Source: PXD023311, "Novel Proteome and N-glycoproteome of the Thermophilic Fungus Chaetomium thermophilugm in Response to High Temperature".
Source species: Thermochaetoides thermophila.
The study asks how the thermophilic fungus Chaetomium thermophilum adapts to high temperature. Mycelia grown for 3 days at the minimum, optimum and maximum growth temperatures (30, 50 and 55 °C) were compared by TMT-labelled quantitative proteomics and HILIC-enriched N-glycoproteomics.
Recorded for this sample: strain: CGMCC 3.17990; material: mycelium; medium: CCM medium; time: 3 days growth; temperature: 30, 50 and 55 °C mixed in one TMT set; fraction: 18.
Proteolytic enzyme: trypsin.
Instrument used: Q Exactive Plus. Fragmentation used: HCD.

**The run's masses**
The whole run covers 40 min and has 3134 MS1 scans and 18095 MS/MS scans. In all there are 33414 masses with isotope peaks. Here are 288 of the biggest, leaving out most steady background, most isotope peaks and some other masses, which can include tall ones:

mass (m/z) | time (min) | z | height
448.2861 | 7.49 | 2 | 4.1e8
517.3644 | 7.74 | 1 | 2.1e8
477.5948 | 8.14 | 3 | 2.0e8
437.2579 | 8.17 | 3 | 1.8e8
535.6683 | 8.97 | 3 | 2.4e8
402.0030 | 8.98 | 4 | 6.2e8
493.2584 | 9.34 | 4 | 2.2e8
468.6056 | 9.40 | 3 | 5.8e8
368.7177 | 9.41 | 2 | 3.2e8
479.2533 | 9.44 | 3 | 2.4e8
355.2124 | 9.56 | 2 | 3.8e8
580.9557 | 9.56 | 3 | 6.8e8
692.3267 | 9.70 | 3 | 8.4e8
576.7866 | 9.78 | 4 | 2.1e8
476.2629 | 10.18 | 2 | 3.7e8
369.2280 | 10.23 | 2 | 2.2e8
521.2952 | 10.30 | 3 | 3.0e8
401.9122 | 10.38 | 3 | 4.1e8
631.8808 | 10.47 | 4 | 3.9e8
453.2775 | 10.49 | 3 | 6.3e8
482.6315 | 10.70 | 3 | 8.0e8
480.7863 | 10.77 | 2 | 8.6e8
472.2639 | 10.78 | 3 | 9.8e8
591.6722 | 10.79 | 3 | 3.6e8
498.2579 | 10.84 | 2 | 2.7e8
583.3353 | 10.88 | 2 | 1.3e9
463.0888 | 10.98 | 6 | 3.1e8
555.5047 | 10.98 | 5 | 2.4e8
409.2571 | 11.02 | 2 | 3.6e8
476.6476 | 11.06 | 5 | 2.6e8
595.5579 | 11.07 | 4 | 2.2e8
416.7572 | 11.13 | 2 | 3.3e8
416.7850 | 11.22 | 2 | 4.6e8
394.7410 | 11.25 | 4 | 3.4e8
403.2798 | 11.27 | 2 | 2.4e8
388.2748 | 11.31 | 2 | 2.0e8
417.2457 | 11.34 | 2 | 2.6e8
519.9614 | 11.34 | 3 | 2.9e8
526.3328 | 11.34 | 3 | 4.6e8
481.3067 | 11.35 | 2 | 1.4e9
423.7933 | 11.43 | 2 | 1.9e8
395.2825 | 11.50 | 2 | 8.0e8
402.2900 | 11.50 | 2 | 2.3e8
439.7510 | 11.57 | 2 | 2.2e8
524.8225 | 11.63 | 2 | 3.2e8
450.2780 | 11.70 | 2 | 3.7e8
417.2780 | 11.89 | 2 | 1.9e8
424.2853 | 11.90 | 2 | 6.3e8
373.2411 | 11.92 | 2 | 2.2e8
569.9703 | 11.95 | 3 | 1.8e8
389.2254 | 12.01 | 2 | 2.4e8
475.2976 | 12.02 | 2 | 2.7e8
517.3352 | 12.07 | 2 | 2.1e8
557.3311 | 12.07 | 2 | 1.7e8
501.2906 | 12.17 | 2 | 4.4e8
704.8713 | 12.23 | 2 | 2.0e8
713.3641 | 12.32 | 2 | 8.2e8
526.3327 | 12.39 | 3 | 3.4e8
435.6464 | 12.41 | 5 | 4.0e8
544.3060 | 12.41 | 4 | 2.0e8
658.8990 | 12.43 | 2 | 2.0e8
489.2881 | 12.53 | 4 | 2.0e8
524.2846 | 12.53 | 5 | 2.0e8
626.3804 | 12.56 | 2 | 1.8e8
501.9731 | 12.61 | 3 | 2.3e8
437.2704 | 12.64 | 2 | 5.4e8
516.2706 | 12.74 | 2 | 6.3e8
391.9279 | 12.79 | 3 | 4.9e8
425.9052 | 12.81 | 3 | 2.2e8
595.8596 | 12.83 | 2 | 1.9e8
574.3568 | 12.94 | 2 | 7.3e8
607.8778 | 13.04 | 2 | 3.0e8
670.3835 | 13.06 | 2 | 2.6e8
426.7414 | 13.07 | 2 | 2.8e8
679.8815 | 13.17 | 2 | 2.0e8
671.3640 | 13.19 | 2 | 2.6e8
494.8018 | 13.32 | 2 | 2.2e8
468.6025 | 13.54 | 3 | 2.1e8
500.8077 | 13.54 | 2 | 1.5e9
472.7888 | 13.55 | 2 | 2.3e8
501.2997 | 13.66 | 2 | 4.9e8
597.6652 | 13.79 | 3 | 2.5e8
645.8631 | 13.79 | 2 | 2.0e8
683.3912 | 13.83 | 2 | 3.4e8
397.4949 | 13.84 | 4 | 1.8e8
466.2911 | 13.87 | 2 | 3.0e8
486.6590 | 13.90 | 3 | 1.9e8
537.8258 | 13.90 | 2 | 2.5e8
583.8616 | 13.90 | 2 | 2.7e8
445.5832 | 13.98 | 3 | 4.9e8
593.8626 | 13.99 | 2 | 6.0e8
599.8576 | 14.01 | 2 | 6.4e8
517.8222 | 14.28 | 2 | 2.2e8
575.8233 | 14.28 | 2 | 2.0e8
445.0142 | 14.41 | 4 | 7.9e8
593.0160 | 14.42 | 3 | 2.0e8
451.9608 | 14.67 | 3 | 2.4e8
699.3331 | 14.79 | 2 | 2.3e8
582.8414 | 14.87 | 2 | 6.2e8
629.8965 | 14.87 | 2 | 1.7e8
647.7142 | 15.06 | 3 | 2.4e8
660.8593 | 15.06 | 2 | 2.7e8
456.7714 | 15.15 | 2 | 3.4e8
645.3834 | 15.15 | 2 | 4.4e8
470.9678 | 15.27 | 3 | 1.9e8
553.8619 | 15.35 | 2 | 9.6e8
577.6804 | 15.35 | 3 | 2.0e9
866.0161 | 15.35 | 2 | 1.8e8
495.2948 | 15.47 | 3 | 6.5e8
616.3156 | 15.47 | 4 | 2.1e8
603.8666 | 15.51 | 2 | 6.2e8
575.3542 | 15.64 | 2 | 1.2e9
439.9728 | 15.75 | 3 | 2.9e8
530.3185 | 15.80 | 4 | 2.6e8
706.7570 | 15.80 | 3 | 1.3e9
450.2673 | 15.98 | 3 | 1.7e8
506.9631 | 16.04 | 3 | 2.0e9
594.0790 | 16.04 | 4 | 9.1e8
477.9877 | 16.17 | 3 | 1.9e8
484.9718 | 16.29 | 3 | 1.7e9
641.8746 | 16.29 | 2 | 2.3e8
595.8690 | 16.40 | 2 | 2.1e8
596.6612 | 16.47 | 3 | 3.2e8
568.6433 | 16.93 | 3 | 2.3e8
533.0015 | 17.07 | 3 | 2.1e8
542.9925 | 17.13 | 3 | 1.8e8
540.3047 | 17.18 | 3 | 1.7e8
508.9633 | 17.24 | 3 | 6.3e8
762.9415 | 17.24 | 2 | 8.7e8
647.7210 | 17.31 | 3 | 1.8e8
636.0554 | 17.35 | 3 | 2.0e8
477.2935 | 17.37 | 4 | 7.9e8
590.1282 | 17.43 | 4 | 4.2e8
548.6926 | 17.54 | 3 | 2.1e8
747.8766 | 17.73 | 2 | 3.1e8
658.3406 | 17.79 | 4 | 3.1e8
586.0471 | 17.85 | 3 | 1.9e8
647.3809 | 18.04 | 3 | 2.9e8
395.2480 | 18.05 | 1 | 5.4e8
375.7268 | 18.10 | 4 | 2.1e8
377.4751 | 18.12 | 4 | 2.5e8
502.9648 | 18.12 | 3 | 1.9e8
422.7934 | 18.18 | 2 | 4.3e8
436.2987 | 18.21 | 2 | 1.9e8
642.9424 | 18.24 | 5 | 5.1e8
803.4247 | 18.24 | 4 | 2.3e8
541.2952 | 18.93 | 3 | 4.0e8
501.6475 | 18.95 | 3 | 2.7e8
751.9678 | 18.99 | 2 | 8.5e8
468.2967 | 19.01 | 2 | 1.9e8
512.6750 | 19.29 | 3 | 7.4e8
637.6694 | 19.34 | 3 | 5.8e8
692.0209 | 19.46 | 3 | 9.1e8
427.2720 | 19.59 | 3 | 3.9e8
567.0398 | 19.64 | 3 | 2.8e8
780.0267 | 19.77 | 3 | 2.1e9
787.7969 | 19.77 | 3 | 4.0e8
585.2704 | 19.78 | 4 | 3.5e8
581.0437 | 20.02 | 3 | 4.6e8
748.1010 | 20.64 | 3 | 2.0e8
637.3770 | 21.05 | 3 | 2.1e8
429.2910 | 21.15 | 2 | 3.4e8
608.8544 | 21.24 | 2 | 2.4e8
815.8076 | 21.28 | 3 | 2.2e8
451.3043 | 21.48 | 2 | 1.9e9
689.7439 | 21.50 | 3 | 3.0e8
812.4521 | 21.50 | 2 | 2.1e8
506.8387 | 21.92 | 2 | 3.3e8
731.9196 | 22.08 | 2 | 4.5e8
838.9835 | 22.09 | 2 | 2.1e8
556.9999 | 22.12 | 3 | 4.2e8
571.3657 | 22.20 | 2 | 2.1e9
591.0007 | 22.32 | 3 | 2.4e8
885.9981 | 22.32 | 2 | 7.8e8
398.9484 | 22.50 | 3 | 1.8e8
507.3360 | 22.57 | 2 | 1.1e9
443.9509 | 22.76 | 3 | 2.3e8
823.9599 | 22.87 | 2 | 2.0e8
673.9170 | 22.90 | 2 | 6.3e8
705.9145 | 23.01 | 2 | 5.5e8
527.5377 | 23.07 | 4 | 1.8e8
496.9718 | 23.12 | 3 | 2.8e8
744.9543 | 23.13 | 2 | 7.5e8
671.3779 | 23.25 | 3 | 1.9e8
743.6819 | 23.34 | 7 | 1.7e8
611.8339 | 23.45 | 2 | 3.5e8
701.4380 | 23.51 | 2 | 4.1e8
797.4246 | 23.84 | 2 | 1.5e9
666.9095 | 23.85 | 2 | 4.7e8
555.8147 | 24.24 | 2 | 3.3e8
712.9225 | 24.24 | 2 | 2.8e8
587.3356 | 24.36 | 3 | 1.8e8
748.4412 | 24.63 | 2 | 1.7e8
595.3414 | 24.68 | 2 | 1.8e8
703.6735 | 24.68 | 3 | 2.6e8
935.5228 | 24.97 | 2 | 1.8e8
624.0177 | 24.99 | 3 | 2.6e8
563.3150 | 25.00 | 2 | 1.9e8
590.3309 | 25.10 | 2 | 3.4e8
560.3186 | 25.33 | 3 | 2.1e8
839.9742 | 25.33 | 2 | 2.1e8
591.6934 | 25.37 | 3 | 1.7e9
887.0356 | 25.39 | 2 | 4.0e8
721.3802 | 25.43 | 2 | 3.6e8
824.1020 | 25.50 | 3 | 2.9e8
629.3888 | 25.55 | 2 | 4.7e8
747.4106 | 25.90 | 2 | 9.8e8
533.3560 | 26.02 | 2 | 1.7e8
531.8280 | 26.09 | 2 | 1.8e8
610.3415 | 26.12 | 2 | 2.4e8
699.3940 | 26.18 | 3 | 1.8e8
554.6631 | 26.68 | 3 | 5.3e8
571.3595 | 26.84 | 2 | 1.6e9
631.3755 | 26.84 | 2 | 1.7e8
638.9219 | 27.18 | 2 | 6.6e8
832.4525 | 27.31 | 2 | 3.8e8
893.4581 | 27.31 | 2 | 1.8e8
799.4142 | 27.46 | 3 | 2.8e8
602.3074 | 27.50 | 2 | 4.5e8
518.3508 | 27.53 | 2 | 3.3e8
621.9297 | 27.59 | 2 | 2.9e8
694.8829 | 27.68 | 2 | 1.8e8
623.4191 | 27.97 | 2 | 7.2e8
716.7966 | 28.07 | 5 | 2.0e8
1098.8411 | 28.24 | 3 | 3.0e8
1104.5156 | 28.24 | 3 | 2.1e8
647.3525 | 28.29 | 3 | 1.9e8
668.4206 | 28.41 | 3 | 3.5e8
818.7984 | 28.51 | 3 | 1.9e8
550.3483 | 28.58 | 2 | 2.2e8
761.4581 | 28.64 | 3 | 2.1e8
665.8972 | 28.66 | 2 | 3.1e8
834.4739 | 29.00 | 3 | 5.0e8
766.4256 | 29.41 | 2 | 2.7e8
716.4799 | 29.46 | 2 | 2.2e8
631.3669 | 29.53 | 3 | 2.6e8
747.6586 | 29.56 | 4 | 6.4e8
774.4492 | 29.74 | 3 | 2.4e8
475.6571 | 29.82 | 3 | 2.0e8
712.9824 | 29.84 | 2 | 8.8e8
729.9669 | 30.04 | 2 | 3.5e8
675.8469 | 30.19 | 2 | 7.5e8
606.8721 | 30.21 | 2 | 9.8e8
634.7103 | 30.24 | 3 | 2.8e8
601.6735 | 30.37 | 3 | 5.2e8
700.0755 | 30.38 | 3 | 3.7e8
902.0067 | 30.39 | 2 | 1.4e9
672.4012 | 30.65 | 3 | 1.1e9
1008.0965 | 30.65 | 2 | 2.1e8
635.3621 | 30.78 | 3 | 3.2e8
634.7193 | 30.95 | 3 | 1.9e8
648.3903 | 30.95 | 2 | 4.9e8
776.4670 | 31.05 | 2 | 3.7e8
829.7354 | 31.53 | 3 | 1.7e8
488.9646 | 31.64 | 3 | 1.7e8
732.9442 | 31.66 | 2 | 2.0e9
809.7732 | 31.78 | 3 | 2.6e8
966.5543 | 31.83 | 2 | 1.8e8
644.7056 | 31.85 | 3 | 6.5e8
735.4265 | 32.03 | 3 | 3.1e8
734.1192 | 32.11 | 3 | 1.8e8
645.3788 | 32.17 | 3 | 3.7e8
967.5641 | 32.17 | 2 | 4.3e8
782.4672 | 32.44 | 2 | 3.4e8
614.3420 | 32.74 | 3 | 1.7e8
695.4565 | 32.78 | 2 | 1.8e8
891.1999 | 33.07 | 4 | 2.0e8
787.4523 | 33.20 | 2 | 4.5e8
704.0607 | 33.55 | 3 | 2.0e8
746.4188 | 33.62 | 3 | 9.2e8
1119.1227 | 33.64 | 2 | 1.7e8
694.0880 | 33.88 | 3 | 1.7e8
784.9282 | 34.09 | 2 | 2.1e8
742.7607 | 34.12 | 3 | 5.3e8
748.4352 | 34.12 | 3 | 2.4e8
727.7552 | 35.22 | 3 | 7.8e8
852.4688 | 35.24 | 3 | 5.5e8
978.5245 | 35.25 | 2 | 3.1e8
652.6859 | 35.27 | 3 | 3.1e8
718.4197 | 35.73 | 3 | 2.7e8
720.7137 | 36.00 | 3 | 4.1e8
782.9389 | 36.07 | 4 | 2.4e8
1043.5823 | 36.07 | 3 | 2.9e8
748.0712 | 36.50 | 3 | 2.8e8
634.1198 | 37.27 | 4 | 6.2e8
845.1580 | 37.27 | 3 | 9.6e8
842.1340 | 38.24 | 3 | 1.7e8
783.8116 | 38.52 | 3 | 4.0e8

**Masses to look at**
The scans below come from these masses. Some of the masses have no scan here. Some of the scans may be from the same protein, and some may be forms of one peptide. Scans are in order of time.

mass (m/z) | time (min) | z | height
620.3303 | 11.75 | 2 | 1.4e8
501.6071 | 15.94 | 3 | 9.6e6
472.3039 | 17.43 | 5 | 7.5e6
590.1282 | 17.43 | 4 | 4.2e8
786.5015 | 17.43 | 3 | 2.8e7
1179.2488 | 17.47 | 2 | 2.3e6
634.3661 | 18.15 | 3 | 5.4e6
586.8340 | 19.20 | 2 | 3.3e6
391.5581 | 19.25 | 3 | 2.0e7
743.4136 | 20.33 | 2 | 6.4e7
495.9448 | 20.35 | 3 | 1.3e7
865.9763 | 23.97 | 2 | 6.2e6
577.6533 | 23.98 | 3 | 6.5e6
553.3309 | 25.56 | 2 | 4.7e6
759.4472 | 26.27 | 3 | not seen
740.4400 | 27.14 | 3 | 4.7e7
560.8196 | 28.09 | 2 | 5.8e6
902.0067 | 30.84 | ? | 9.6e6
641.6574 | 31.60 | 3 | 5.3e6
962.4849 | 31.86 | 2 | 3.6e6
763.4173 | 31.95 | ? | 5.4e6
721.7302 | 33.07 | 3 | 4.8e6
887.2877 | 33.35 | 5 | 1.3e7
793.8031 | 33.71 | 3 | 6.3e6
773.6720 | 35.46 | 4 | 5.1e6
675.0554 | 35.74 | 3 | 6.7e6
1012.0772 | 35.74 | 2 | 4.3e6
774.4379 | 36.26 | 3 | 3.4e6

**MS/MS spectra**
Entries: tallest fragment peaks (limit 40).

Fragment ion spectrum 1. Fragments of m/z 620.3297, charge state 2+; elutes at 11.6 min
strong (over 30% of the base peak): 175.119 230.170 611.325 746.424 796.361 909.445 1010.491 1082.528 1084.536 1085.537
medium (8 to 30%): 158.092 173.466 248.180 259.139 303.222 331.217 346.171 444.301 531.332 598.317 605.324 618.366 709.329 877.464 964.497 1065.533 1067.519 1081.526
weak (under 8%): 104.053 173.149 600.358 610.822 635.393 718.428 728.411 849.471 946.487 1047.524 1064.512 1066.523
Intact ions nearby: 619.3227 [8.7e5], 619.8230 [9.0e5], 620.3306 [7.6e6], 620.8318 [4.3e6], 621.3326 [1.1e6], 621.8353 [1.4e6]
Marked peaks: y1 +R at 175.119, y6 at 709.329, y7 +S at 796.361, y8 +L at 909.445, b1 +[TMT6plex]-T at 331.217, b2 +L at 444.301, b3 +S at 531.332, b4 +S at 618.366, b5 +Q at 746.424, b6 +M at 877.464, b7 +S at 964.497, y1-NH3 at 158.092, y2-NH3 at 259.139, y3-NH3 at 346.171, b4-H2O at 600.358, b5-H2O at 728.411, b7-H2O at 946.487, b8-H2O at 1047.524, a1 at 303.222, a5 at 718.428, a6 at 849.471, precursor-H2O^2 at 611.325, Imm-M at 104.053, intact tag at 230.170
Candidate: [TMT6plex]-TLSSQMSTR
Confidence in the match: almost certain, 99%
From: Endoplasmic reticulum chaperone BiP (CTHT_0044200, G0S916, Chaetomium thermophilum)

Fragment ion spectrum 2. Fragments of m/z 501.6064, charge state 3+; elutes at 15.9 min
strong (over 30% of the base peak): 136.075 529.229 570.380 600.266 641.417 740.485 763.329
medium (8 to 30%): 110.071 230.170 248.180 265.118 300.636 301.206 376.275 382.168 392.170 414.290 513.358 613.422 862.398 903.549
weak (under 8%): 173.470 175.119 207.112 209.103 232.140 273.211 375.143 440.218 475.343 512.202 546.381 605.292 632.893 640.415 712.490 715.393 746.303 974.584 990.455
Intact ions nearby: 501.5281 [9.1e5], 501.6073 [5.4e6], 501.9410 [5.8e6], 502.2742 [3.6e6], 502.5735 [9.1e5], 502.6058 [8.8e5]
Marked peaks: y1 +R at 175.119, y2 +G at 232.140, y3 +C[Carbamidomethyl] at 392.170, y4 +H at 529.229, y4^2 at 265.118, y5 +A at 600.266, y5^2 at 300.636, y6 +Y at 763.329, y6^2 at 382.168, y7 +V at 862.398, y9 +GA at 990.455, b1 +[TMT6plex]-A at 301.206, b2 +I at 414.290, b3 +V at 513.358, b4 +G at 570.380, b5 +A at 641.417, b6 +V at 740.485, b7 +Y at 903.549, b8 +A at 974.584, y3-NH3 at 375.143, y4-NH3 at 512.202, y6-NH3 at 746.303, a1 at 273.211, a5 at 613.422, a6 at 712.490, int(AH) at 209.103, Imm-H at 110.071, Imm-Y at 136.075, intact tag at 230.170
Candidate: [TMT6plex]-AIVGAVYAHC[Carbamidomethyl]GR
Confidence in the match: almost certain, 99%
From: Large ribosomal subunit protein mL44 (CTHT_0032460, G0S570, Chaetomium thermophilum)

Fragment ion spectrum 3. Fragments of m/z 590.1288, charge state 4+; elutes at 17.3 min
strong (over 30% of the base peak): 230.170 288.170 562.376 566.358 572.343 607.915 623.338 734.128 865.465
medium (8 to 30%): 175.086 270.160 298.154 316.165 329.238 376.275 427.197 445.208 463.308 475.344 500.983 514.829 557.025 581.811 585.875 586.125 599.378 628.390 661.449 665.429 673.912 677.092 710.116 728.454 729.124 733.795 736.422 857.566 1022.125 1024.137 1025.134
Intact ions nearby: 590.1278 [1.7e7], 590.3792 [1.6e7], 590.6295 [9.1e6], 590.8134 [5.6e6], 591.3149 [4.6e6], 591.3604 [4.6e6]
Marked peaks: y1 +K[TMT6plex] at 376.275, y2 +V at 475.344, y3 +S at 562.376, y4 +V at 661.449, y6 +PV at 857.566, y7^2 +K[TMT6plex] at 607.915, y8^2 +D at 665.429, y12^3 at 677.092, b1 +[TMT6plex]-V at 329.238, b5^2 at 514.829, b6^2 +D at 572.343, b7^3 +K[TMT6plex] at 500.983, b9^3 +PV at 566.358, b10^3 +V at 599.378, b11^3 +S at 628.390, precursor-NH3^4 at 585.875, intact tag at 230.170, precursor-NH3^4 iso1 at 586.125
Candidate: [TMT6plex]-VINK[TMT6plex]DDK[TMT6plex]PVVSVK[TMT6plex]
Confidence in the match: almost certain, 99%
From: Endoplasmic reticulum chaperone BiP (CTHT_0044200, G0S916, Chaetomium thermophilum)

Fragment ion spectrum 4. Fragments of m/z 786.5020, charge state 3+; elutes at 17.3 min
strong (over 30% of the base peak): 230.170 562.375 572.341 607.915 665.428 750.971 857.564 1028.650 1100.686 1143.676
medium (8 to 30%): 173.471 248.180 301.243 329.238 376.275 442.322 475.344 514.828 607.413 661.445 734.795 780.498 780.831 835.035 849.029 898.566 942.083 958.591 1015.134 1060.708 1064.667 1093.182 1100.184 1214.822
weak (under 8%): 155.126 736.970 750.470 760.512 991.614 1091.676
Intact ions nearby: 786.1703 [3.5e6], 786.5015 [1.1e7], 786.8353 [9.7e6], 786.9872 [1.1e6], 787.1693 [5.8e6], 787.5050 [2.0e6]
Same neutral mass as scan 3, at another charge and at about the same time. Shared peaks include that scan's b6^2, y1, y2, y3, y4, y6, y7^2 and y8^2.
Marked peaks: y1 +K[TMT6plex] at 376.275, y2 +V at 475.344, y3 +S at 562.375, y4 +V at 661.445, y5 +V at 760.512, y6 +P at 857.564, y7 +K[TMT6plex] at 1214.822, y7^2 at 607.915, y8^2 +D at 665.428, y11^2 +NK[TMT6plex]D at 958.591, y12^2 +I at 1015.134, b1 +[TMT6plex]-V at 329.238, b2 +I at 442.322, b5 +NK[TMT6plex]D at 1028.650, b5^2 at 514.828, b6 +D at 1143.676, b6^2 at 572.341, b7^2 +K[TMT6plex] at 750.971, b9^2 +PV at 849.029, b10^2 +V at 898.566, b11^2 +S at 942.083, b12^2 +V at 991.614, a1 at 301.243, precursor-H2O^3 at 780.498, precursor-NH3^3 at 780.831, intact tag at 230.170
Candidate: [TMT6plex]-VINK[TMT6plex]DDK[TMT6plex]PVVSVK[TMT6plex]
Confidence in the match: almost certain, 99%
From: Endoplasmic reticulum chaperone BiP (CTHT_0044200, G0S916, Chaetomium thermophilum)

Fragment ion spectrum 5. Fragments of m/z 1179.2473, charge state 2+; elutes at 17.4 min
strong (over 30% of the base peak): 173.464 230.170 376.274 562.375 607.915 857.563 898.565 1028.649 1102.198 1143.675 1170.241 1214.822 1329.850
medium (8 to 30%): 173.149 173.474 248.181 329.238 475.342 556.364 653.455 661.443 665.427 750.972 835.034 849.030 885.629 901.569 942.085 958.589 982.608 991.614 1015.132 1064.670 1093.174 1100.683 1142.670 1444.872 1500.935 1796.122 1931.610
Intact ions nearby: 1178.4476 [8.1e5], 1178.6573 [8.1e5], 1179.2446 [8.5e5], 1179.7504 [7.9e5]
The same neutral mass as scan 4, in a different charge state and at about the same time. Recurring here: scan 4's y3, y4, y6, y7, y7^2, y8^2, y11^2 and y12^2.
Marked peaks: y1 +K[TMT6plex] at 376.274, y2 +V at 475.342, y3 +S at 562.375, y4 +V at 661.443, y6 +PV at 857.563, y7 +K[TMT6plex] at 1214.822, y7^2 at 607.915, y8 +D at 1329.850, y8^2 at 665.427, y9 +D at 1444.872, y10^2 +K[TMT6plex] at 901.569, y11^2 +N at 958.589, y12^2 +I at 1015.132, b1 +[TMT6plex]-V at 329.238, b3 +IN at 556.364, b5 +K[TMT6plex]D at 1028.649, b6 +D at 1143.675, b7 +K[TMT6plex] at 1500.935, b7^2 at 750.972, b9^2 +PV at 849.030, b10 +V at 1796.122, b10^2 at 898.565, b11^2 +S at 942.085, b12^2 +V at 991.614, b12-H2O^2 at 982.608, precursor-H2O^2 at 1170.241, int(K[TMT6plex]PVV) at 653.455, intact tag at 230.170
Candidate: [TMT6plex]-VINK[TMT6plex]DDK[TMT6plex]PVVSVK[TMT6plex]
Confidence in the match: almost certain, 99%
From: Endoplasmic reticulum chaperone BiP (CTHT_0044200, G0S916, Chaetomium thermophilum)

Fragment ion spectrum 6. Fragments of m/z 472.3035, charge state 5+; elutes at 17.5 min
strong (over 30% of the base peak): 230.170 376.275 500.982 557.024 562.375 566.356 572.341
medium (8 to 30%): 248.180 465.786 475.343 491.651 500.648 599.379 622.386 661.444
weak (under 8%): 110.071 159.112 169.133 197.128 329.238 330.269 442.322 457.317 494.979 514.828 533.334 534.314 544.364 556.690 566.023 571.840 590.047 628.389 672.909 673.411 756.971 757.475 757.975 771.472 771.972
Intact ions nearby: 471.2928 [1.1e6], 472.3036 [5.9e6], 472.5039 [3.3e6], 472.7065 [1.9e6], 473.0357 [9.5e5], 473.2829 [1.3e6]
Same neutral mass as scan 5, at another charge and at about the same time. Recurring here: scan 5's b1, y1, y2, y3 and y4.
Marked peaks: y1 +K[TMT6plex] at 376.275, y2 +V at 475.343, y3 +S at 562.375, y4 +V at 661.444, b1 +[TMT6plex]-V at 329.238, b2 +I at 442.322, b4^2 +NK[TMT6plex] at 457.317, b5^2 +D at 514.828, b6^2 +D at 572.341, b7^3 +K[TMT6plex] at 500.982, b8^3 +P at 533.334, b9^3 +V at 566.356, b10^3 +V at 599.379, b11^3 +S at 628.389, y3-H2O at 544.364, int(PV-CO) at 169.133, int(PV) at 197.128, intact tag at 230.170
Candidate: [TMT6plex]-VINK[TMT6plex]DDK[TMT6plex]PVVSVK[TMT6plex]
Confidence in the match: almost certain, 99%
From: Endoplasmic reticulum chaperone BiP (CTHT_0044200, G0S916, Chaetomium thermophilum)

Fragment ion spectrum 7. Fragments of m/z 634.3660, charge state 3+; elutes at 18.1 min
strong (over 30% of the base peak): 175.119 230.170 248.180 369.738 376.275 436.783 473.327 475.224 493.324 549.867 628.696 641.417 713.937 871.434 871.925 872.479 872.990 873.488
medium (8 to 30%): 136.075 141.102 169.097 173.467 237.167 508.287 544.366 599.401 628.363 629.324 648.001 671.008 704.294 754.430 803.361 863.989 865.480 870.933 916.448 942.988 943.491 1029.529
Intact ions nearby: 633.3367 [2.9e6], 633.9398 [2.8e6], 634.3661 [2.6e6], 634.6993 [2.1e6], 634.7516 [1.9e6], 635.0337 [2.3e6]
Marked peaks: y1 +R at 175.119, y4 +QGN[Deamidated] at 475.224, y6 +ND at 704.294, y7 +V at 803.361, y8 +L at 916.448, y9 +I at 1029.529, y11^2 +VE at 629.324, b4^2 at 436.783, b5^2 +I at 493.324, b6^2 +L at 549.867, b7^2 +V at 599.401, b9^2 +ND at 713.937, b12^2 +QGN[Deamidated] at 863.989, precursor-H2O^3 at 628.363, precursor-NH3^3 at 628.696, intact tag at 230.170
Candidate: [TMT6plex]-GK[TMT6plex]VEILVNDQGN[Deamidated]R
Confidence in the match: more likely than not, 65%
Other candidates: [TMT6plex]-GK[TMT6plex]VEILVNDQ[Deamidated]GNR (less likely, 30%)
The site of the modification is ambiguous.
From: Endoplasmic reticulum chaperone BiP (CTHT_0044200, G0S916, Chaetomium thermophilum)

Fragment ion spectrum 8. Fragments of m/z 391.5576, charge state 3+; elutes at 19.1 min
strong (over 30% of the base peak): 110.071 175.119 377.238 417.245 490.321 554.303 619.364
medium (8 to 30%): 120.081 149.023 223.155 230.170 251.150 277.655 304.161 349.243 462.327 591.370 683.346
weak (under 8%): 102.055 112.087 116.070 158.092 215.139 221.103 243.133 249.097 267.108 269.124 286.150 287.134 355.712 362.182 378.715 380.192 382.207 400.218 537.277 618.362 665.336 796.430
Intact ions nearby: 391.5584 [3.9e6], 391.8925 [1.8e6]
Marked peaks: y1 +R at 175.119, y2 +E at 304.161, y3 +L at 417.245, y4 +H at 554.303, y4^2 at 277.655, y5 +E at 683.346, y6 +L at 796.430, b1 +[TMT6plex]-F at 377.238, b2 +L at 490.321, b3 +E at 619.364, b4^2 +H at 378.715, y1-NH3 at 158.092, y2-H2O at 286.150, y2-NH3 at 287.134, y3-NH3 at 400.218, y4-NH3 at 537.277, y5-H2O at 665.336, a1 at 349.243, a2 at 462.327, a3 at 591.370, int(LE-CO) at 215.139, int(HL-CO) at 223.155, int(LE) at 243.133, int(EH-H2O) at 249.097, int(HL) at 251.150, int(EH) at 267.108, int(LEH-H2O) at 362.182, int(LEH) at 380.192, Imm-E at 102.055, Imm-H at 110.071, Imm-R-NH3 at 112.087, Imm-F at 120.081, intact tag at 230.170
Candidate: [TMT6plex]-FLEHLER
Confidence in the match: almost certain, 99%
From: CTLH domain-containing protein (CTHT_0061820, G0SFF1, Chaetomium thermophilum)

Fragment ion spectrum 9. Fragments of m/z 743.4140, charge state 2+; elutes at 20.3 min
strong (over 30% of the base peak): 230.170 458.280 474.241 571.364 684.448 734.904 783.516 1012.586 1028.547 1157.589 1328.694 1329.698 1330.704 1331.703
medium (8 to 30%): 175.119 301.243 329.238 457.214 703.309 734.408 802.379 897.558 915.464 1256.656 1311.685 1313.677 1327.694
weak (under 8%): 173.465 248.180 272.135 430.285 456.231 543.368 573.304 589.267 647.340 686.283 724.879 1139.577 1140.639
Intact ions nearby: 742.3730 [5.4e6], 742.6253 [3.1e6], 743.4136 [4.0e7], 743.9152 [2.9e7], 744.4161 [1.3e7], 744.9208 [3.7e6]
Marked peaks: y1 +R at 175.119, y4 +QGN at 474.241, y5 +D at 589.267, y6 +N at 703.309, y7 +V at 802.379, y8 +L at 915.464, y9 +I at 1028.547, y10 +E at 1157.589, b1 +[TMT6plex]-V at 329.238, b2 +E at 458.280, b3 +I at 571.364, b4 +L at 684.448, b5 +V at 783.516, b6 +N at 897.558, b7 +D at 1012.586, b8 +Q at 1140.639, y2-NH3 at 272.135, y4-H2O at 456.231, y4-NH3 at 457.214, y6-NH3 at 686.283, y10-H2O at 1139.577, a1 at 301.243, a2 at 430.285, a3 at 543.368, precursor-H2O^2 at 734.408, precursor-NH3^2 at 734.904, intact tag at 230.170
Candidate: [TMT6plex]-VEILVNDQGNR
Confidence in the match: almost certain, 99%
From: Endoplasmic reticulum chaperone BiP (CTHT_0044200, G0S916, Chaetomium thermophilum)

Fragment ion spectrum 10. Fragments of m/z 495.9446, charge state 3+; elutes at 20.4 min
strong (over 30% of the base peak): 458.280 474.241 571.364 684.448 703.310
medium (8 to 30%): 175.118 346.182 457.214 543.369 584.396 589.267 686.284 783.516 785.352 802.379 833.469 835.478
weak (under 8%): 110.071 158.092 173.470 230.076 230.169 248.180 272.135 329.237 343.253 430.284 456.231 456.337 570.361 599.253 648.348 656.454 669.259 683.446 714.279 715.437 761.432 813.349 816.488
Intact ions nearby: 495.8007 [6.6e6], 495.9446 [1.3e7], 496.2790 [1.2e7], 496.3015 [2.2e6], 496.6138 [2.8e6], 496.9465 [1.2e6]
Same neutral mass as scan 9, in a different charge state and at about the same time. Shared peaks include scan 9's b3, b4, b5, y1, y4, y5, y6 and y7.
Marked peaks: y1 +R at 175.118, y3 +GN at 346.182, y4 +Q at 474.241, y5 +D at 589.267, y6 +N at 703.310, y7 +V at 802.379, b1 +[TMT6plex]-V at 329.237, b2 +E at 458.280, b3 +I at 571.364, b4 +L at 684.448, b5 +V at 783.516, y1-NH3 at 158.092, y2-NH3 at 272.135, y4-H2O at 456.231, y4-NH3 at 457.214, y6-NH3 at 686.284, y7-NH3 at 785.352, a2 at 430.284, a3 at 543.369, a4 at 656.454, int(ND) at 230.076, intact tag at 230.169
Candidate: [TMT6plex]-VEILVNDQGNR
Confidence in the match: almost certain, 99%
From: Endoplasmic reticulum chaperone BiP (CTHT_0044200, G0S916, Chaetomium thermophilum)

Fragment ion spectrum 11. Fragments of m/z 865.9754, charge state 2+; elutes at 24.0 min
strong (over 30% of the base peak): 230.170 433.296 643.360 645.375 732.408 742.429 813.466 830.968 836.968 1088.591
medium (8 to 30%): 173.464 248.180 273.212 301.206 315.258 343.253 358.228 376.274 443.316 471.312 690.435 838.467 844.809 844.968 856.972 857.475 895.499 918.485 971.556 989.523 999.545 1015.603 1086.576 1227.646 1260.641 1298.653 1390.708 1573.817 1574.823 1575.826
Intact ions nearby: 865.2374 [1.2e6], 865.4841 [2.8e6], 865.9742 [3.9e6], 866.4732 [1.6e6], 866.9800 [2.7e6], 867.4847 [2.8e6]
Marked peaks: y1 +K[TMT6plex] at 376.274, y2 +G at 433.296, y4 +PD at 645.375, y5 +S at 732.408, y6 +W at 918.485, y7 +A at 989.523, y8 +V at 1088.591, y10 +GD at 1260.641, b1 +[TMT6plex]-A at 301.206, b2 +G at 358.228, b3 +I at 471.312, b5 +GD at 643.360, b6 +V at 742.429, b7 +A at 813.466, b8 +W at 999.545, b9 +S at 1086.576, b11 +PD at 1298.653, a1 at 273.212, a3 at 443.316, a8 at 971.556, precursor-H2O^2 at 856.972, intact tag at 230.170, precursor-H2O^2 iso1 at 857.475
Candidate: [TMT6plex]-AGIGDVAWSPDGK[TMT6plex]
Confidence in the match: almost certain, 99%
From: CTLH domain-containing protein (CTHT_0061820, G0SFF1, Chaetomium thermophilum)

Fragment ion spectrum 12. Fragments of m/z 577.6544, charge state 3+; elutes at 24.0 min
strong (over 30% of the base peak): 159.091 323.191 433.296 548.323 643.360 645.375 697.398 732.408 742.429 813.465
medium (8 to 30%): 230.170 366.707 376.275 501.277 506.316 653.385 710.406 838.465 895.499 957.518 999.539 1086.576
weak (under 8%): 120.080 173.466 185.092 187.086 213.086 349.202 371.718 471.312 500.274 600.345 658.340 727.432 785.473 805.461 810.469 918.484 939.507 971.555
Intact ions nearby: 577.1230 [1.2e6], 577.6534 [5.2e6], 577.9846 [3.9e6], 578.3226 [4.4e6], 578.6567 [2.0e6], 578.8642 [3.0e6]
Same neutral mass as scan 11, in a different charge state and at about the same time. The peaks in common include scan 11's b7, b8, b9, y1, y2, y4, y5 and y6.
Marked peaks: y1 +K[TMT6plex] at 376.275, y2 +G at 433.296, y3 +D at 548.323, y4 +P at 645.375, y4^2 at 323.191, y5 +S at 732.408, y5^2 at 366.707, y6 +W at 918.484, b3 +[TMT6plex]-AGI at 471.312, b5 +GD at 643.360, b6 +V at 742.429, b7 +A at 813.465, b8 +W at 999.539, b9 +S at 1086.576, a7 at 785.473, a8 at 971.555, int(SP) at 185.092, int(PD) at 213.086, Imm-W at 159.091, intact tag at 230.170
Candidate: [TMT6plex]-AGIGDVAWSPDGK[TMT6plex]
Confidence in the match: almost certain, 99%
From: CTLH domain-containing protein (CTHT_0061820, G0SFF1, Chaetomium thermophilum)

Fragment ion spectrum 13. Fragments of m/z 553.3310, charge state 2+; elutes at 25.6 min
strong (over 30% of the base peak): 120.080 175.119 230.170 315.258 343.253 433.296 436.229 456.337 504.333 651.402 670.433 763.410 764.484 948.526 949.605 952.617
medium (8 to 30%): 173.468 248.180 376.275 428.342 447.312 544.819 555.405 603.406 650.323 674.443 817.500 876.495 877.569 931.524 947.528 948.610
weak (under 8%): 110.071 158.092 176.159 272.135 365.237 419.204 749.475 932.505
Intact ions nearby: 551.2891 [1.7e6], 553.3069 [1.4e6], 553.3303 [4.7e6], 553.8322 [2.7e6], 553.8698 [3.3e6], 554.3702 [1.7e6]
Marked peaks: y1 +R at 175.119, y3 +FN at 436.229, y5 +VD at 650.323, y6 +L at 763.410, b1 +[TMT6plex]-I at 343.253, b2 +L at 456.337, b3 +V at 555.405, b4 +D at 670.433, b5 +F at 817.500, y1-NH3 at 158.092, y2-NH3 at 272.135, y3-NH3 at 419.204, a1 at 315.258, a2 at 428.342, precursor-NH3^2 at 544.819, Imm-F at 120.080, intact tag at 230.170
Candidate: [TMT6plex]-ILVDFNR
Confidence in the match: almost certain, 99%
From: Glutamate synthase [NADH] (CTHT_0008270, G0S005, Chaetomium thermophilum)

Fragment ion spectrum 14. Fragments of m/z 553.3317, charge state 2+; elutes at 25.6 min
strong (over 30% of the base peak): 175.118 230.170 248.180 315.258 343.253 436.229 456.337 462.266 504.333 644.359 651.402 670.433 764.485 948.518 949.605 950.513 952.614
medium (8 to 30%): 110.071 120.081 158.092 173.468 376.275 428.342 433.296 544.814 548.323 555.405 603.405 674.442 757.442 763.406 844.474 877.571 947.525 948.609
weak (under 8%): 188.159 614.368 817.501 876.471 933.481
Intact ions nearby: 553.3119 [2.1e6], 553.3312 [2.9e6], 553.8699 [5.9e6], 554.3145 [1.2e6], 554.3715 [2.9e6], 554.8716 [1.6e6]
Same precursor as scan 13 and at about the same time. Shared peaks include that scan's b1, b2, b3, b4, b5, y1, y3 and y6.
Marked peaks: y1 +R at 175.118, y3 +FN at 436.229, y6 +LVD at 763.406, b1 +[TMT6plex]-I at 343.253, b2 +L at 456.337, b3 +V at 555.405, b4 +D at 670.433, b5 +F at 817.501, y1-NH3 at 158.092, a1 at 315.258, a2 at 428.342, precursor-NH3^2 at 544.814, Imm-F at 120.081, intact tag at 230.170
Candidate: [TMT6plex]-ILVDFNR
Confidence in the match: almost certain, 99%
From: Glutamate synthase [NADH] (CTHT_0008270, G0S005, Chaetomium thermophilum)
Likely co-fragmented peptide: [TMT6plex]-LWDLSSR (2+, m/z 553.31): y4 at 462.266, b3 at 644.359, b4 at 757.442, b5 at 844.474

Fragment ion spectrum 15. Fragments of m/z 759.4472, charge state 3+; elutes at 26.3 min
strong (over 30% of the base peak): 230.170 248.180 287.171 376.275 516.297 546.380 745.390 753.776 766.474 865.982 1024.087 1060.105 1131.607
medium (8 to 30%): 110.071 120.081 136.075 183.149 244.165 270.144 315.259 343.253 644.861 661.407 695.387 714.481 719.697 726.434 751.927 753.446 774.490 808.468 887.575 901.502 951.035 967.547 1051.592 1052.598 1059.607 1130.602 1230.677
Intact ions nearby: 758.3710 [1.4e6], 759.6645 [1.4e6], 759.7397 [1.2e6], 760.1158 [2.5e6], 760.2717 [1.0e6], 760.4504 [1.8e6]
Marked peaks: y1 +K[TMT6plex] at 376.275, y3 +AV at 546.380, y4 +D at 661.407, y5 +L at 774.490, y6 +I at 887.575, y9^2 +K[TMT6plex]E[Carbamidomethyl]T at 766.474, y13^2 at 967.547, b1 +[TMT6plex]-I at 343.253, b5 at 745.390, b7^2 +K[TMT6plex]E[Carbamidomethyl] at 644.861, b8^2 +T at 695.387, b9^2 +I at 751.927, b10^2 +L at 808.468, b11^2 +D at 865.982, b12^2 +A at 901.502, b13^2 +V at 951.035, a1 at 315.259, precursor-H2O^3 at 753.446, precursor-NH3^3 at 753.776, intact tag at 230.170
Candidate: [TMT6plex]-ISAEDK[TMT6plex]E[Carbamidomethyl]TILDAVK[TMT6plex]
Confidence in the match: more likely than not, 75%
Other candidates: another sequence or form (less likely, 25%)
From: Endoplasmic reticulum chaperone BiP (CTHT_0044200, G0S916, Chaetomium thermophilum), if the peptide is right

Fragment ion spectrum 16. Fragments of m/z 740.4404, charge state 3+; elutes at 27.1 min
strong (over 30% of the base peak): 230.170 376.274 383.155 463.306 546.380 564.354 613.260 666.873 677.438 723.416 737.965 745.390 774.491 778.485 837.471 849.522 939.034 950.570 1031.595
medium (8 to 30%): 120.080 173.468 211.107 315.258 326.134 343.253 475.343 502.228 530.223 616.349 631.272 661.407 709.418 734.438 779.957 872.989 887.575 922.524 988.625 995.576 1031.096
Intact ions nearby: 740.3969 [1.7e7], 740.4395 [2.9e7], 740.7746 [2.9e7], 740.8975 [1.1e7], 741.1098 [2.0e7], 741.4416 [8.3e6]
Marked peaks: y1 +K[TMT6plex] at 376.274, y2 +V at 475.343, y3 +A at 546.380, y4 +D at 661.407, y5 +L at 774.491, y6 +I at 887.575, y7 +T at 988.625, y9^2 +K[TMT6plex]E at 737.965, y13^2 at 939.034, b1 +[TMT6plex]-I at 343.253, b5 at 745.390, b7^2 +K[TMT6plex]E at 616.349, b8^2 +T at 666.873, b9^2 +I at 723.416, b10^2 +L at 779.957, b11^2 +D at 837.471, b12^2 +A at 872.989, b13^2 +V at 922.524, a1 at 315.258, precursor-H2O^3 at 734.438, intact tag at 230.170
Candidate: [TMT6plex]-ISAEDK[TMT6plex]ETILDAVK[TMT6plex]
Confidence in the match: almost certain, 99%
From: Endoplasmic reticulum chaperone BiP (CTHT_0044200, G0S916, Chaetomium thermophilum)

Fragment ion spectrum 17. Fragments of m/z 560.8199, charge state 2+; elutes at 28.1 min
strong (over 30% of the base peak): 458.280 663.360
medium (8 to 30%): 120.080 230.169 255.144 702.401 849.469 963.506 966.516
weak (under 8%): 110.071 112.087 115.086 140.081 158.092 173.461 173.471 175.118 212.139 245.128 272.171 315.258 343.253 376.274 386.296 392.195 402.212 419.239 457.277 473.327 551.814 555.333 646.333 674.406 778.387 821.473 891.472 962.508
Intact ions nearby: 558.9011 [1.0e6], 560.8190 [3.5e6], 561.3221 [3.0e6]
Marked peaks: y1 +R at 175.118, y2 +P at 272.171, y3 +F at 419.239, y5 +PF at 663.360, y6 +D at 778.387, b1 +[TMT6plex]-I at 343.253, b2 +D at 458.280, b3 +P at 555.333, b4 +F at 702.401, b5 +F at 849.469, y1-NH3 at 158.092, y2-NH3 at 255.144, y3-NH3 at 402.212, y5-NH3 at 646.333, a1 at 315.258, a4 at 674.406, a5 at 821.473, precursor-H2O^2 at 551.814, int(PF) at 245.128, int(PFF) at 392.195, Imm-R-NH3 at 112.087, Imm-F at 120.080, intact tag at 230.169
Candidate: [TMT6plex]-IDPFFPR
Confidence in the match: almost certain, 99%
From: LCCL domain-containing protein (CTHT_0066660, G0SGK5, Chaetomium thermophilum)

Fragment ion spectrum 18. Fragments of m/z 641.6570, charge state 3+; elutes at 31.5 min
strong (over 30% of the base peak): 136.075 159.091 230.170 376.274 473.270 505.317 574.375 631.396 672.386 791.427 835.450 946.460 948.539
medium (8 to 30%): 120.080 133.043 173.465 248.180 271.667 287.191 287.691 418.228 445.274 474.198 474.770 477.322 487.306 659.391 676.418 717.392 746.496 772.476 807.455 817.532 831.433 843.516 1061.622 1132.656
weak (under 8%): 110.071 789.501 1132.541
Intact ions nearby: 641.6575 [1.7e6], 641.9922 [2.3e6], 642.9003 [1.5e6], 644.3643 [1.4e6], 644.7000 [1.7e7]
Marked peaks: y1 +K[TMT6plex] at 376.274, y2 +T at 477.322, y3 +P at 574.375, y3^2 at 287.691, y4 +G at 631.396, y5 +C[Carbamidomethyl] at 791.427, b1 +[TMT6plex]-G at 287.191, b2 +W at 473.270, b4 +PF at 717.392, b5 +N at 831.433, b6 +D at 946.460, b7 +W at 1132.541, a2 at 445.274, int(PFND) at 474.198, Imm-F at 120.080, Imm-C(cam) at 133.043, Imm-W at 159.091, intact tag at 230.170
Candidate: [TMT6plex]-GWPFNDWC[Carbamidomethyl]GPTK[TMT6plex]
Confidence in the match: almost certain, 99%
From: Beta-hexosaminidase (CTHT_0057690, G0SCL8, Chaetomium thermophilum)

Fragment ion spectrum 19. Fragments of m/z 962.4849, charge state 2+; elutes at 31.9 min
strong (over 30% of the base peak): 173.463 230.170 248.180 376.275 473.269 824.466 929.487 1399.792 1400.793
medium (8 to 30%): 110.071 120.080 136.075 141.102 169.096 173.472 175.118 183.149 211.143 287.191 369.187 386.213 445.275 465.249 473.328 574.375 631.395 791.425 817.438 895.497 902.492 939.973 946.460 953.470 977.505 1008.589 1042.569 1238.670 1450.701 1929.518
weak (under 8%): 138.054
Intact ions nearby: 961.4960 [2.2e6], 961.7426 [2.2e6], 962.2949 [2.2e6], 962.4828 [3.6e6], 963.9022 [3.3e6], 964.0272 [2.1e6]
Marked peaks: y1 +K[TMT6plex] at 376.275, y3 +PT at 574.375, y4 +G at 631.395, y5 +C[Carbamidomethyl] at 791.425, y6 +W at 977.505, y10 at 1450.701, b1 +[TMT6plex]-G at 287.191, b2 +W at 473.269, b6 at 946.460, a2 at 445.275, precursor-NH3^2 at 953.470, Imm-F at 120.080, intact tag at 230.170
Candidate: [TMT6plex]-GWPFNDWC[Carbamidomethyl]GPTK[TMT6plex] as its M+1 isotope
Confidence in the match: almost certain, 99%
From: Beta-hexosaminidase (CTHT_0057690, G0SCL8, Chaetomium thermophilum)

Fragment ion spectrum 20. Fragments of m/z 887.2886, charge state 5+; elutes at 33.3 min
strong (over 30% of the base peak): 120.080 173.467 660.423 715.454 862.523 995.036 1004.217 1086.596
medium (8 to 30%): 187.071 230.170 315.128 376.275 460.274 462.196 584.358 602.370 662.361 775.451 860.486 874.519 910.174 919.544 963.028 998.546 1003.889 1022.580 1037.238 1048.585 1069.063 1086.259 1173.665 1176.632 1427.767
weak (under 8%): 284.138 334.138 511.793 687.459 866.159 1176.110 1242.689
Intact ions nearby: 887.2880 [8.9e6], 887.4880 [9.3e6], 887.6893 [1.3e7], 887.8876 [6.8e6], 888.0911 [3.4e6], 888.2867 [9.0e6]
Marked peaks: y1 +K[TMT6plex] at 376.275, y4 +GNL at 660.423, y5 +N[Deamidated] at 775.451, y6 +V at 874.519, y8 +PD at 1086.596, y11^2 +K[TMT6plex]FE at 860.486, y14^2 +PGD at 995.036, y15^2 +K[TMT6plex] at 1173.665, y17^3 +LH at 866.159, y20^3 +PWM at 1004.217, y21^3 +V at 1037.238, y22^3 +F at 1086.259, b4 at 602.370, b5 +L at 715.454, b6 +F at 862.523, b7 +G at 919.544, b8 +E at 1048.585, b4-H2O at 584.358, a5 at 687.459, int(GE) at 187.071, int(PW) at 284.138, int(GEQ) at 315.128, int(FGE) at 334.138, int(FGEQ) at 462.196, int(PWMLHK[TMT6plex]) at 1022.580, Imm-F at 120.080, intact tag at 230.170
Candidate: [TMT6plex]-ALSTLFGEQFVPWMLHK[TMT6plex]PGDK[TMT6plex]FEPDVN[Deamidated]GNLK[TMT6plex]
Confidence in the match: almost certain, 99%
From: Beta-hexosaminidase (CTHT_0057690, G0SCL8, Chaetomium thermophilum)

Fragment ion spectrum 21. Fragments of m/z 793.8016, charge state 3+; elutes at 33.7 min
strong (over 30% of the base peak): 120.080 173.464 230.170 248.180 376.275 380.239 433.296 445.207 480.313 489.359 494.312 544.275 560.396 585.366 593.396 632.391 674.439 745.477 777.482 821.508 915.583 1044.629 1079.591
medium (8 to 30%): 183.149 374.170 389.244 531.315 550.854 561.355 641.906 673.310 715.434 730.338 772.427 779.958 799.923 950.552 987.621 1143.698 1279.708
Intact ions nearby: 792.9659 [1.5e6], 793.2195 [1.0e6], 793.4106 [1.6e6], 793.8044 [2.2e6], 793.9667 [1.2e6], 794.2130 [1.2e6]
Marked peaks: y1 +K[TMT6plex] at 376.275, y2 +L at 489.359, y3 +A at 560.396, y4 +N at 674.439, y5 +F at 821.508, y6 +E at 950.552, y7 +E at 1079.591, y9 +SI at 1279.708, b2 +[TMT6plex]-LH at 480.313, b3 +L at 593.396, b5 +PS at 777.482, b5^2 at 389.244, b7 +PI at 987.621, b7^2 at 494.312, b8^2 +L at 550.854, b11^2 +SIE at 715.434, b12^2 +E at 779.958, b5-H2O^2 at 380.239, b9-H2O^2 at 585.366, b10-H2O^2 at 641.906, Imm-F at 120.080, intact tag at 230.170
Candidate: [TMT6plex]-LHLPSPILSIEEFNALK[TMT6plex]
Confidence in the match: almost certain, 99%
From: Glutamate synthase [NADH] (CTHT_0008270, G0S005, Chaetomium thermophilum)

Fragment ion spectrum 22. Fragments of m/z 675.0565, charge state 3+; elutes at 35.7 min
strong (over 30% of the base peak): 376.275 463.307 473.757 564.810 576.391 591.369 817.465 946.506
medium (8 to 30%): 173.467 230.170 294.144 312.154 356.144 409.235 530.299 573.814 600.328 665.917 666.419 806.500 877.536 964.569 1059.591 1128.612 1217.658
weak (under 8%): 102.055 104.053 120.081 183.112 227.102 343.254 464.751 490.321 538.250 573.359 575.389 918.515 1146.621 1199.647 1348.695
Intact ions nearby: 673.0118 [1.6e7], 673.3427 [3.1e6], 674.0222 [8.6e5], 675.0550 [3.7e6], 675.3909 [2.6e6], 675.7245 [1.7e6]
Marked peaks: y1 +K[TMT6plex] at 376.275, y2 +S at 463.307, y3 +L at 576.391, y5 +MV at 806.500, y6 +A at 877.536, y7 +S at 964.569, b1 +[TMT6plex]-I at 343.254, b2 +F at 490.321, b3 +T at 591.369, b5 +PE at 817.465, b6 +E at 946.506, b7 +I at 1059.591, b8 +S at 1146.621, b9 +A at 1217.658, b10 +M at 1348.695, b3-H2O at 573.359, b8-H2O at 1128.612, b9-H2O at 1199.647, a6 at 918.515, int(PE) at 227.102, int(PEE) at 356.144, Imm-E at 102.055, Imm-M at 104.053, Imm-F at 120.081, intact tag at 230.170
Candidate: [TMT6plex]-IFTPEEISAMVLSK[TMT6plex]
Confidence in the match: almost certain, 99%
From: Endoplasmic reticulum chaperone BiP (CTHT_0044200, G0S916, Chaetomium thermophilum)

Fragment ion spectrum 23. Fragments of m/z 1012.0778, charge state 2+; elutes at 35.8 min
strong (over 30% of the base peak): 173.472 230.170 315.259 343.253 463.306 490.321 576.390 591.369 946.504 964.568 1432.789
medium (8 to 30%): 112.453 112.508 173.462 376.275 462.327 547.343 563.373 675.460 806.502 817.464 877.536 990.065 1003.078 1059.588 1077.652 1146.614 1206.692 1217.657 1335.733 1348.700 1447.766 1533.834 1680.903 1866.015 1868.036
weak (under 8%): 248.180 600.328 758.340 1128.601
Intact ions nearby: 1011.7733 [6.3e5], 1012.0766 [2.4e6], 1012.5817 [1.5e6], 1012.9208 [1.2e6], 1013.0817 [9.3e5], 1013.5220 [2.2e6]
Same neutral mass as scan 22, in a different charge state and at about the same time. The peaks in common include that scan's b9, b10, y1, y2, y3, y5, y6 and y7.
Marked peaks: y1 +K[TMT6plex] at 376.275, y2 +S at 463.306, y3 +L at 576.390, y4 +V at 675.460, y5 +M at 806.502, y6 +A at 877.536, y7 +S at 964.568, y8 +I at 1077.652, y9 +E at 1206.692, y10 +E at 1335.733, y11 +P at 1432.789, y12 +T at 1533.834, y13 +F at 1680.903, b1 +[TMT6plex]-I at 343.253, b2 +F at 490.321, b3 +T at 591.369, b5 +PE at 817.464, b6 +E at 946.504, b7 +I at 1059.588, b8 +S at 1146.614, b9 +A at 1217.657, b10 +M at 1348.700, b11 +V at 1447.766, b8-H2O at 1128.601, a1 at 315.259, a2 at 462.327, a3 at 563.373, precursor-H2O^2 at 1003.078, intact tag at 230.170
Candidate: [TMT6plex]-IFTPEEISAMVLSK[TMT6plex]
Confidence in the match: almost certain, 99%
From: Endoplasmic reticulum chaperone BiP (CTHT_0044200, G0S916, Chaetomium thermophilum)

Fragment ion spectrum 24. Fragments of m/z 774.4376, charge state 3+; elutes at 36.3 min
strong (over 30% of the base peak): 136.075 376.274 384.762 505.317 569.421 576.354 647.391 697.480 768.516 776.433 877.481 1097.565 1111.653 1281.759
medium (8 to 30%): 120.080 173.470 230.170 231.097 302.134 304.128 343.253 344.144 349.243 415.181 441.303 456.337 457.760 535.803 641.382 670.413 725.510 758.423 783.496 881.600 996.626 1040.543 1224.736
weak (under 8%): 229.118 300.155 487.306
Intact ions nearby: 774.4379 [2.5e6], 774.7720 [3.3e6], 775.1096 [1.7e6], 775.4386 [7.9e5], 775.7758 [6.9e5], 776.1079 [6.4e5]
Marked peaks: y1 +K[TMT6plex] at 376.274, y2 +E at 505.317, y3 +A at 576.354, y4 +A at 647.391, y5 +E at 776.433, y6 +T at 877.481, y7 +Y at 1040.543, y8 +G at 1097.565, b1 +[TMT6plex]-I at 343.253, b2 +L at 456.337, b3 +I at 569.421, b4 +Q at 697.480, b5 +A at 768.516, b6 +L at 881.600, b7 +D at 996.626, b8 +D at 1111.653, b9 +L at 1224.736, b10 +G at 1281.759, y2-H2O at 487.306, y5-H2O at 758.423, int(LD) at 229.118, int(TE) at 231.097, int(ALD) at 300.155, int(TEA) at 302.134, int(LDD) at 344.144, int(ALDD) at 415.181, Imm-Y at 136.075, intact tag at 230.170
Candidate: [TMT6plex]-ILIQALDDLGYTEAAEK[TMT6plex]
Confidence in the match: almost certain, 99%
From: CTLH domain-containing protein (CTHT_0061820, G0SFF1, Chaetomium thermophilum)

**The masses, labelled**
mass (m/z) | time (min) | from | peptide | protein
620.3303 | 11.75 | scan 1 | [TMT6plex]-TLSSQMSTR | Endoplasmic reticulum chaperone BiP (G0S916)
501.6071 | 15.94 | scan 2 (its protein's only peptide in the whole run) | [TMT6plex]-AIVGAVYAHC[Carbamidomethyl]GR | Large ribosomal subunit protein mL44 (G0S570) (rests on one peptide)
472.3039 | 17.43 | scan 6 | [TMT6plex]-VINK[TMT6plex]DDK[TMT6plex]PVVSVK[TMT6plex] | Endoplasmic reticulum chaperone BiP (G0S916)
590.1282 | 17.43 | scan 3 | [TMT6plex]-VINK[TMT6plex]DDK[TMT6plex]PVVSVK[TMT6plex] | Endoplasmic reticulum chaperone BiP (G0S916)
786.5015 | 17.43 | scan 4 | [TMT6plex]-VINK[TMT6plex]DDK[TMT6plex]PVVSVK[TMT6plex] | Endoplasmic reticulum chaperone BiP (G0S916)
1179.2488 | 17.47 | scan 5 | [TMT6plex]-VINK[TMT6plex]DDK[TMT6plex]PVVSVK[TMT6plex] | Endoplasmic reticulum chaperone BiP (G0S916)
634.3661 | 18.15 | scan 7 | [TMT6plex]-GK[TMT6plex]VEILVNDQGN[Deamidated]R (site uncertain) | Endoplasmic reticulum chaperone BiP (G0S916)
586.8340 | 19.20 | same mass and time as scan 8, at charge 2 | [TMT6plex]-FLEHLER | CTLH domain-containing protein (G0SFF1)
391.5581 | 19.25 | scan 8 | [TMT6plex]-FLEHLER | CTLH domain-containing protein (G0SFF1)
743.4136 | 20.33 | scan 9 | [TMT6plex]-VEILVNDQGNR | Endoplasmic reticulum chaperone BiP (G0S916)
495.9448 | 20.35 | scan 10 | [TMT6plex]-VEILVNDQGNR | Endoplasmic reticulum chaperone BiP (G0S916)
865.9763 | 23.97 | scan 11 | [TMT6plex]-AGIGDVAWSPDGK[TMT6plex] | CTLH domain-containing protein (G0SFF1)
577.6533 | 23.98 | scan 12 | [TMT6plex]-AGIGDVAWSPDGK[TMT6plex] | CTLH domain-containing protein (G0SFF1)
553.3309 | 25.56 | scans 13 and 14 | [TMT6plex]-ILVDFNR | Glutamate synthase [NADH] (G0S005)
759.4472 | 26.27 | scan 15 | [TMT6plex]-ISAEDK[TMT6plex]E[Carbamidomethyl]TILDAVK[TMT6plex] (uncertain) | Endoplasmic reticulum chaperone BiP (G0S916), if the peptide is right
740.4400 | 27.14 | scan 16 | [TMT6plex]-ISAEDK[TMT6plex]ETILDAVK[TMT6plex] | Endoplasmic reticulum chaperone BiP (G0S916)
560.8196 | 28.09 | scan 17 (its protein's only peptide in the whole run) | [TMT6plex]-IDPFFPR | LCCL domain-containing protein (G0SGK5) (rests on one peptide)
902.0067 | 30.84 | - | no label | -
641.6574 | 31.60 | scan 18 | [TMT6plex]-GWPFNDWC[Carbamidomethyl]GPTK[TMT6plex] | Beta-hexosaminidase (G0SCL8)
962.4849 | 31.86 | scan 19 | [TMT6plex]-GWPFNDWC[Carbamidomethyl]GPTK[TMT6plex] as its M+1 isotope | Beta-hexosaminidase (G0SCL8)
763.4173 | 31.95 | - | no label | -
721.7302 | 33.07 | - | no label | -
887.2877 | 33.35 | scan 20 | [TMT6plex]-ALSTLFGEQFVPWMLHK[TMT6plex]PGDK[TMT6plex]FEPDVN[Deamidated]GNLK[TMT6plex] | Beta-hexosaminidase (G0SCL8)
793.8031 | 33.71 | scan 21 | [TMT6plex]-LHLPSPILSIEEFNALK[TMT6plex] | Glutamate synthase [NADH] (G0S005)
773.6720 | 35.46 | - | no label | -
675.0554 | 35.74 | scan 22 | [TMT6plex]-IFTPEEISAMVLSK[TMT6plex] | Endoplasmic reticulum chaperone BiP (G0S916)
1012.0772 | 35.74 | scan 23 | [TMT6plex]-IFTPEEISAMVLSK[TMT6plex] | Endoplasmic reticulum chaperone BiP (G0S916)
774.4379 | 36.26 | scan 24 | [TMT6plex]-ILIQALDDLGYTEAAEK[TMT6plex] | CTLH domain-containing protein (G0SFF1)

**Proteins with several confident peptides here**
- Scans 1, 3, 4, 5, 6, 7, 9, 10, 16, 22 and 23: 6 peptides of Endoplasmic reticulum chaperone BiP (CTHT_0044200, G0S916, Chaetomium thermophilum). These scans cover residues 60-72, 130-142, 149-162, 308-316 and 596-609 of its 664 residues. Scan 15 may belong here too.
- Scans 8, 11, 12 and 24: 3 peptides of CTLH domain-containing protein (CTHT_0061820, G0SFF1, Chaetomium thermophilum). These scans cover residues 264-280, 343-349 and 526-538 of its 797 residues.
- Scans 13, 14 and 21: 2 peptides of Glutamate synthase [NADH] (CTHT_0008270, G0S005, Chaetomium thermophilum). These scans cover residues 618-634 and 1532-1538 of its 2124 residues.
- Scans 18, 19 and 20: 2 peptides of Beta-hexosaminidase (CTHT_0057690, G0SCL8, Chaetomium thermophilum). These scans cover residues 75-105 and 460-471 of its 582 residues.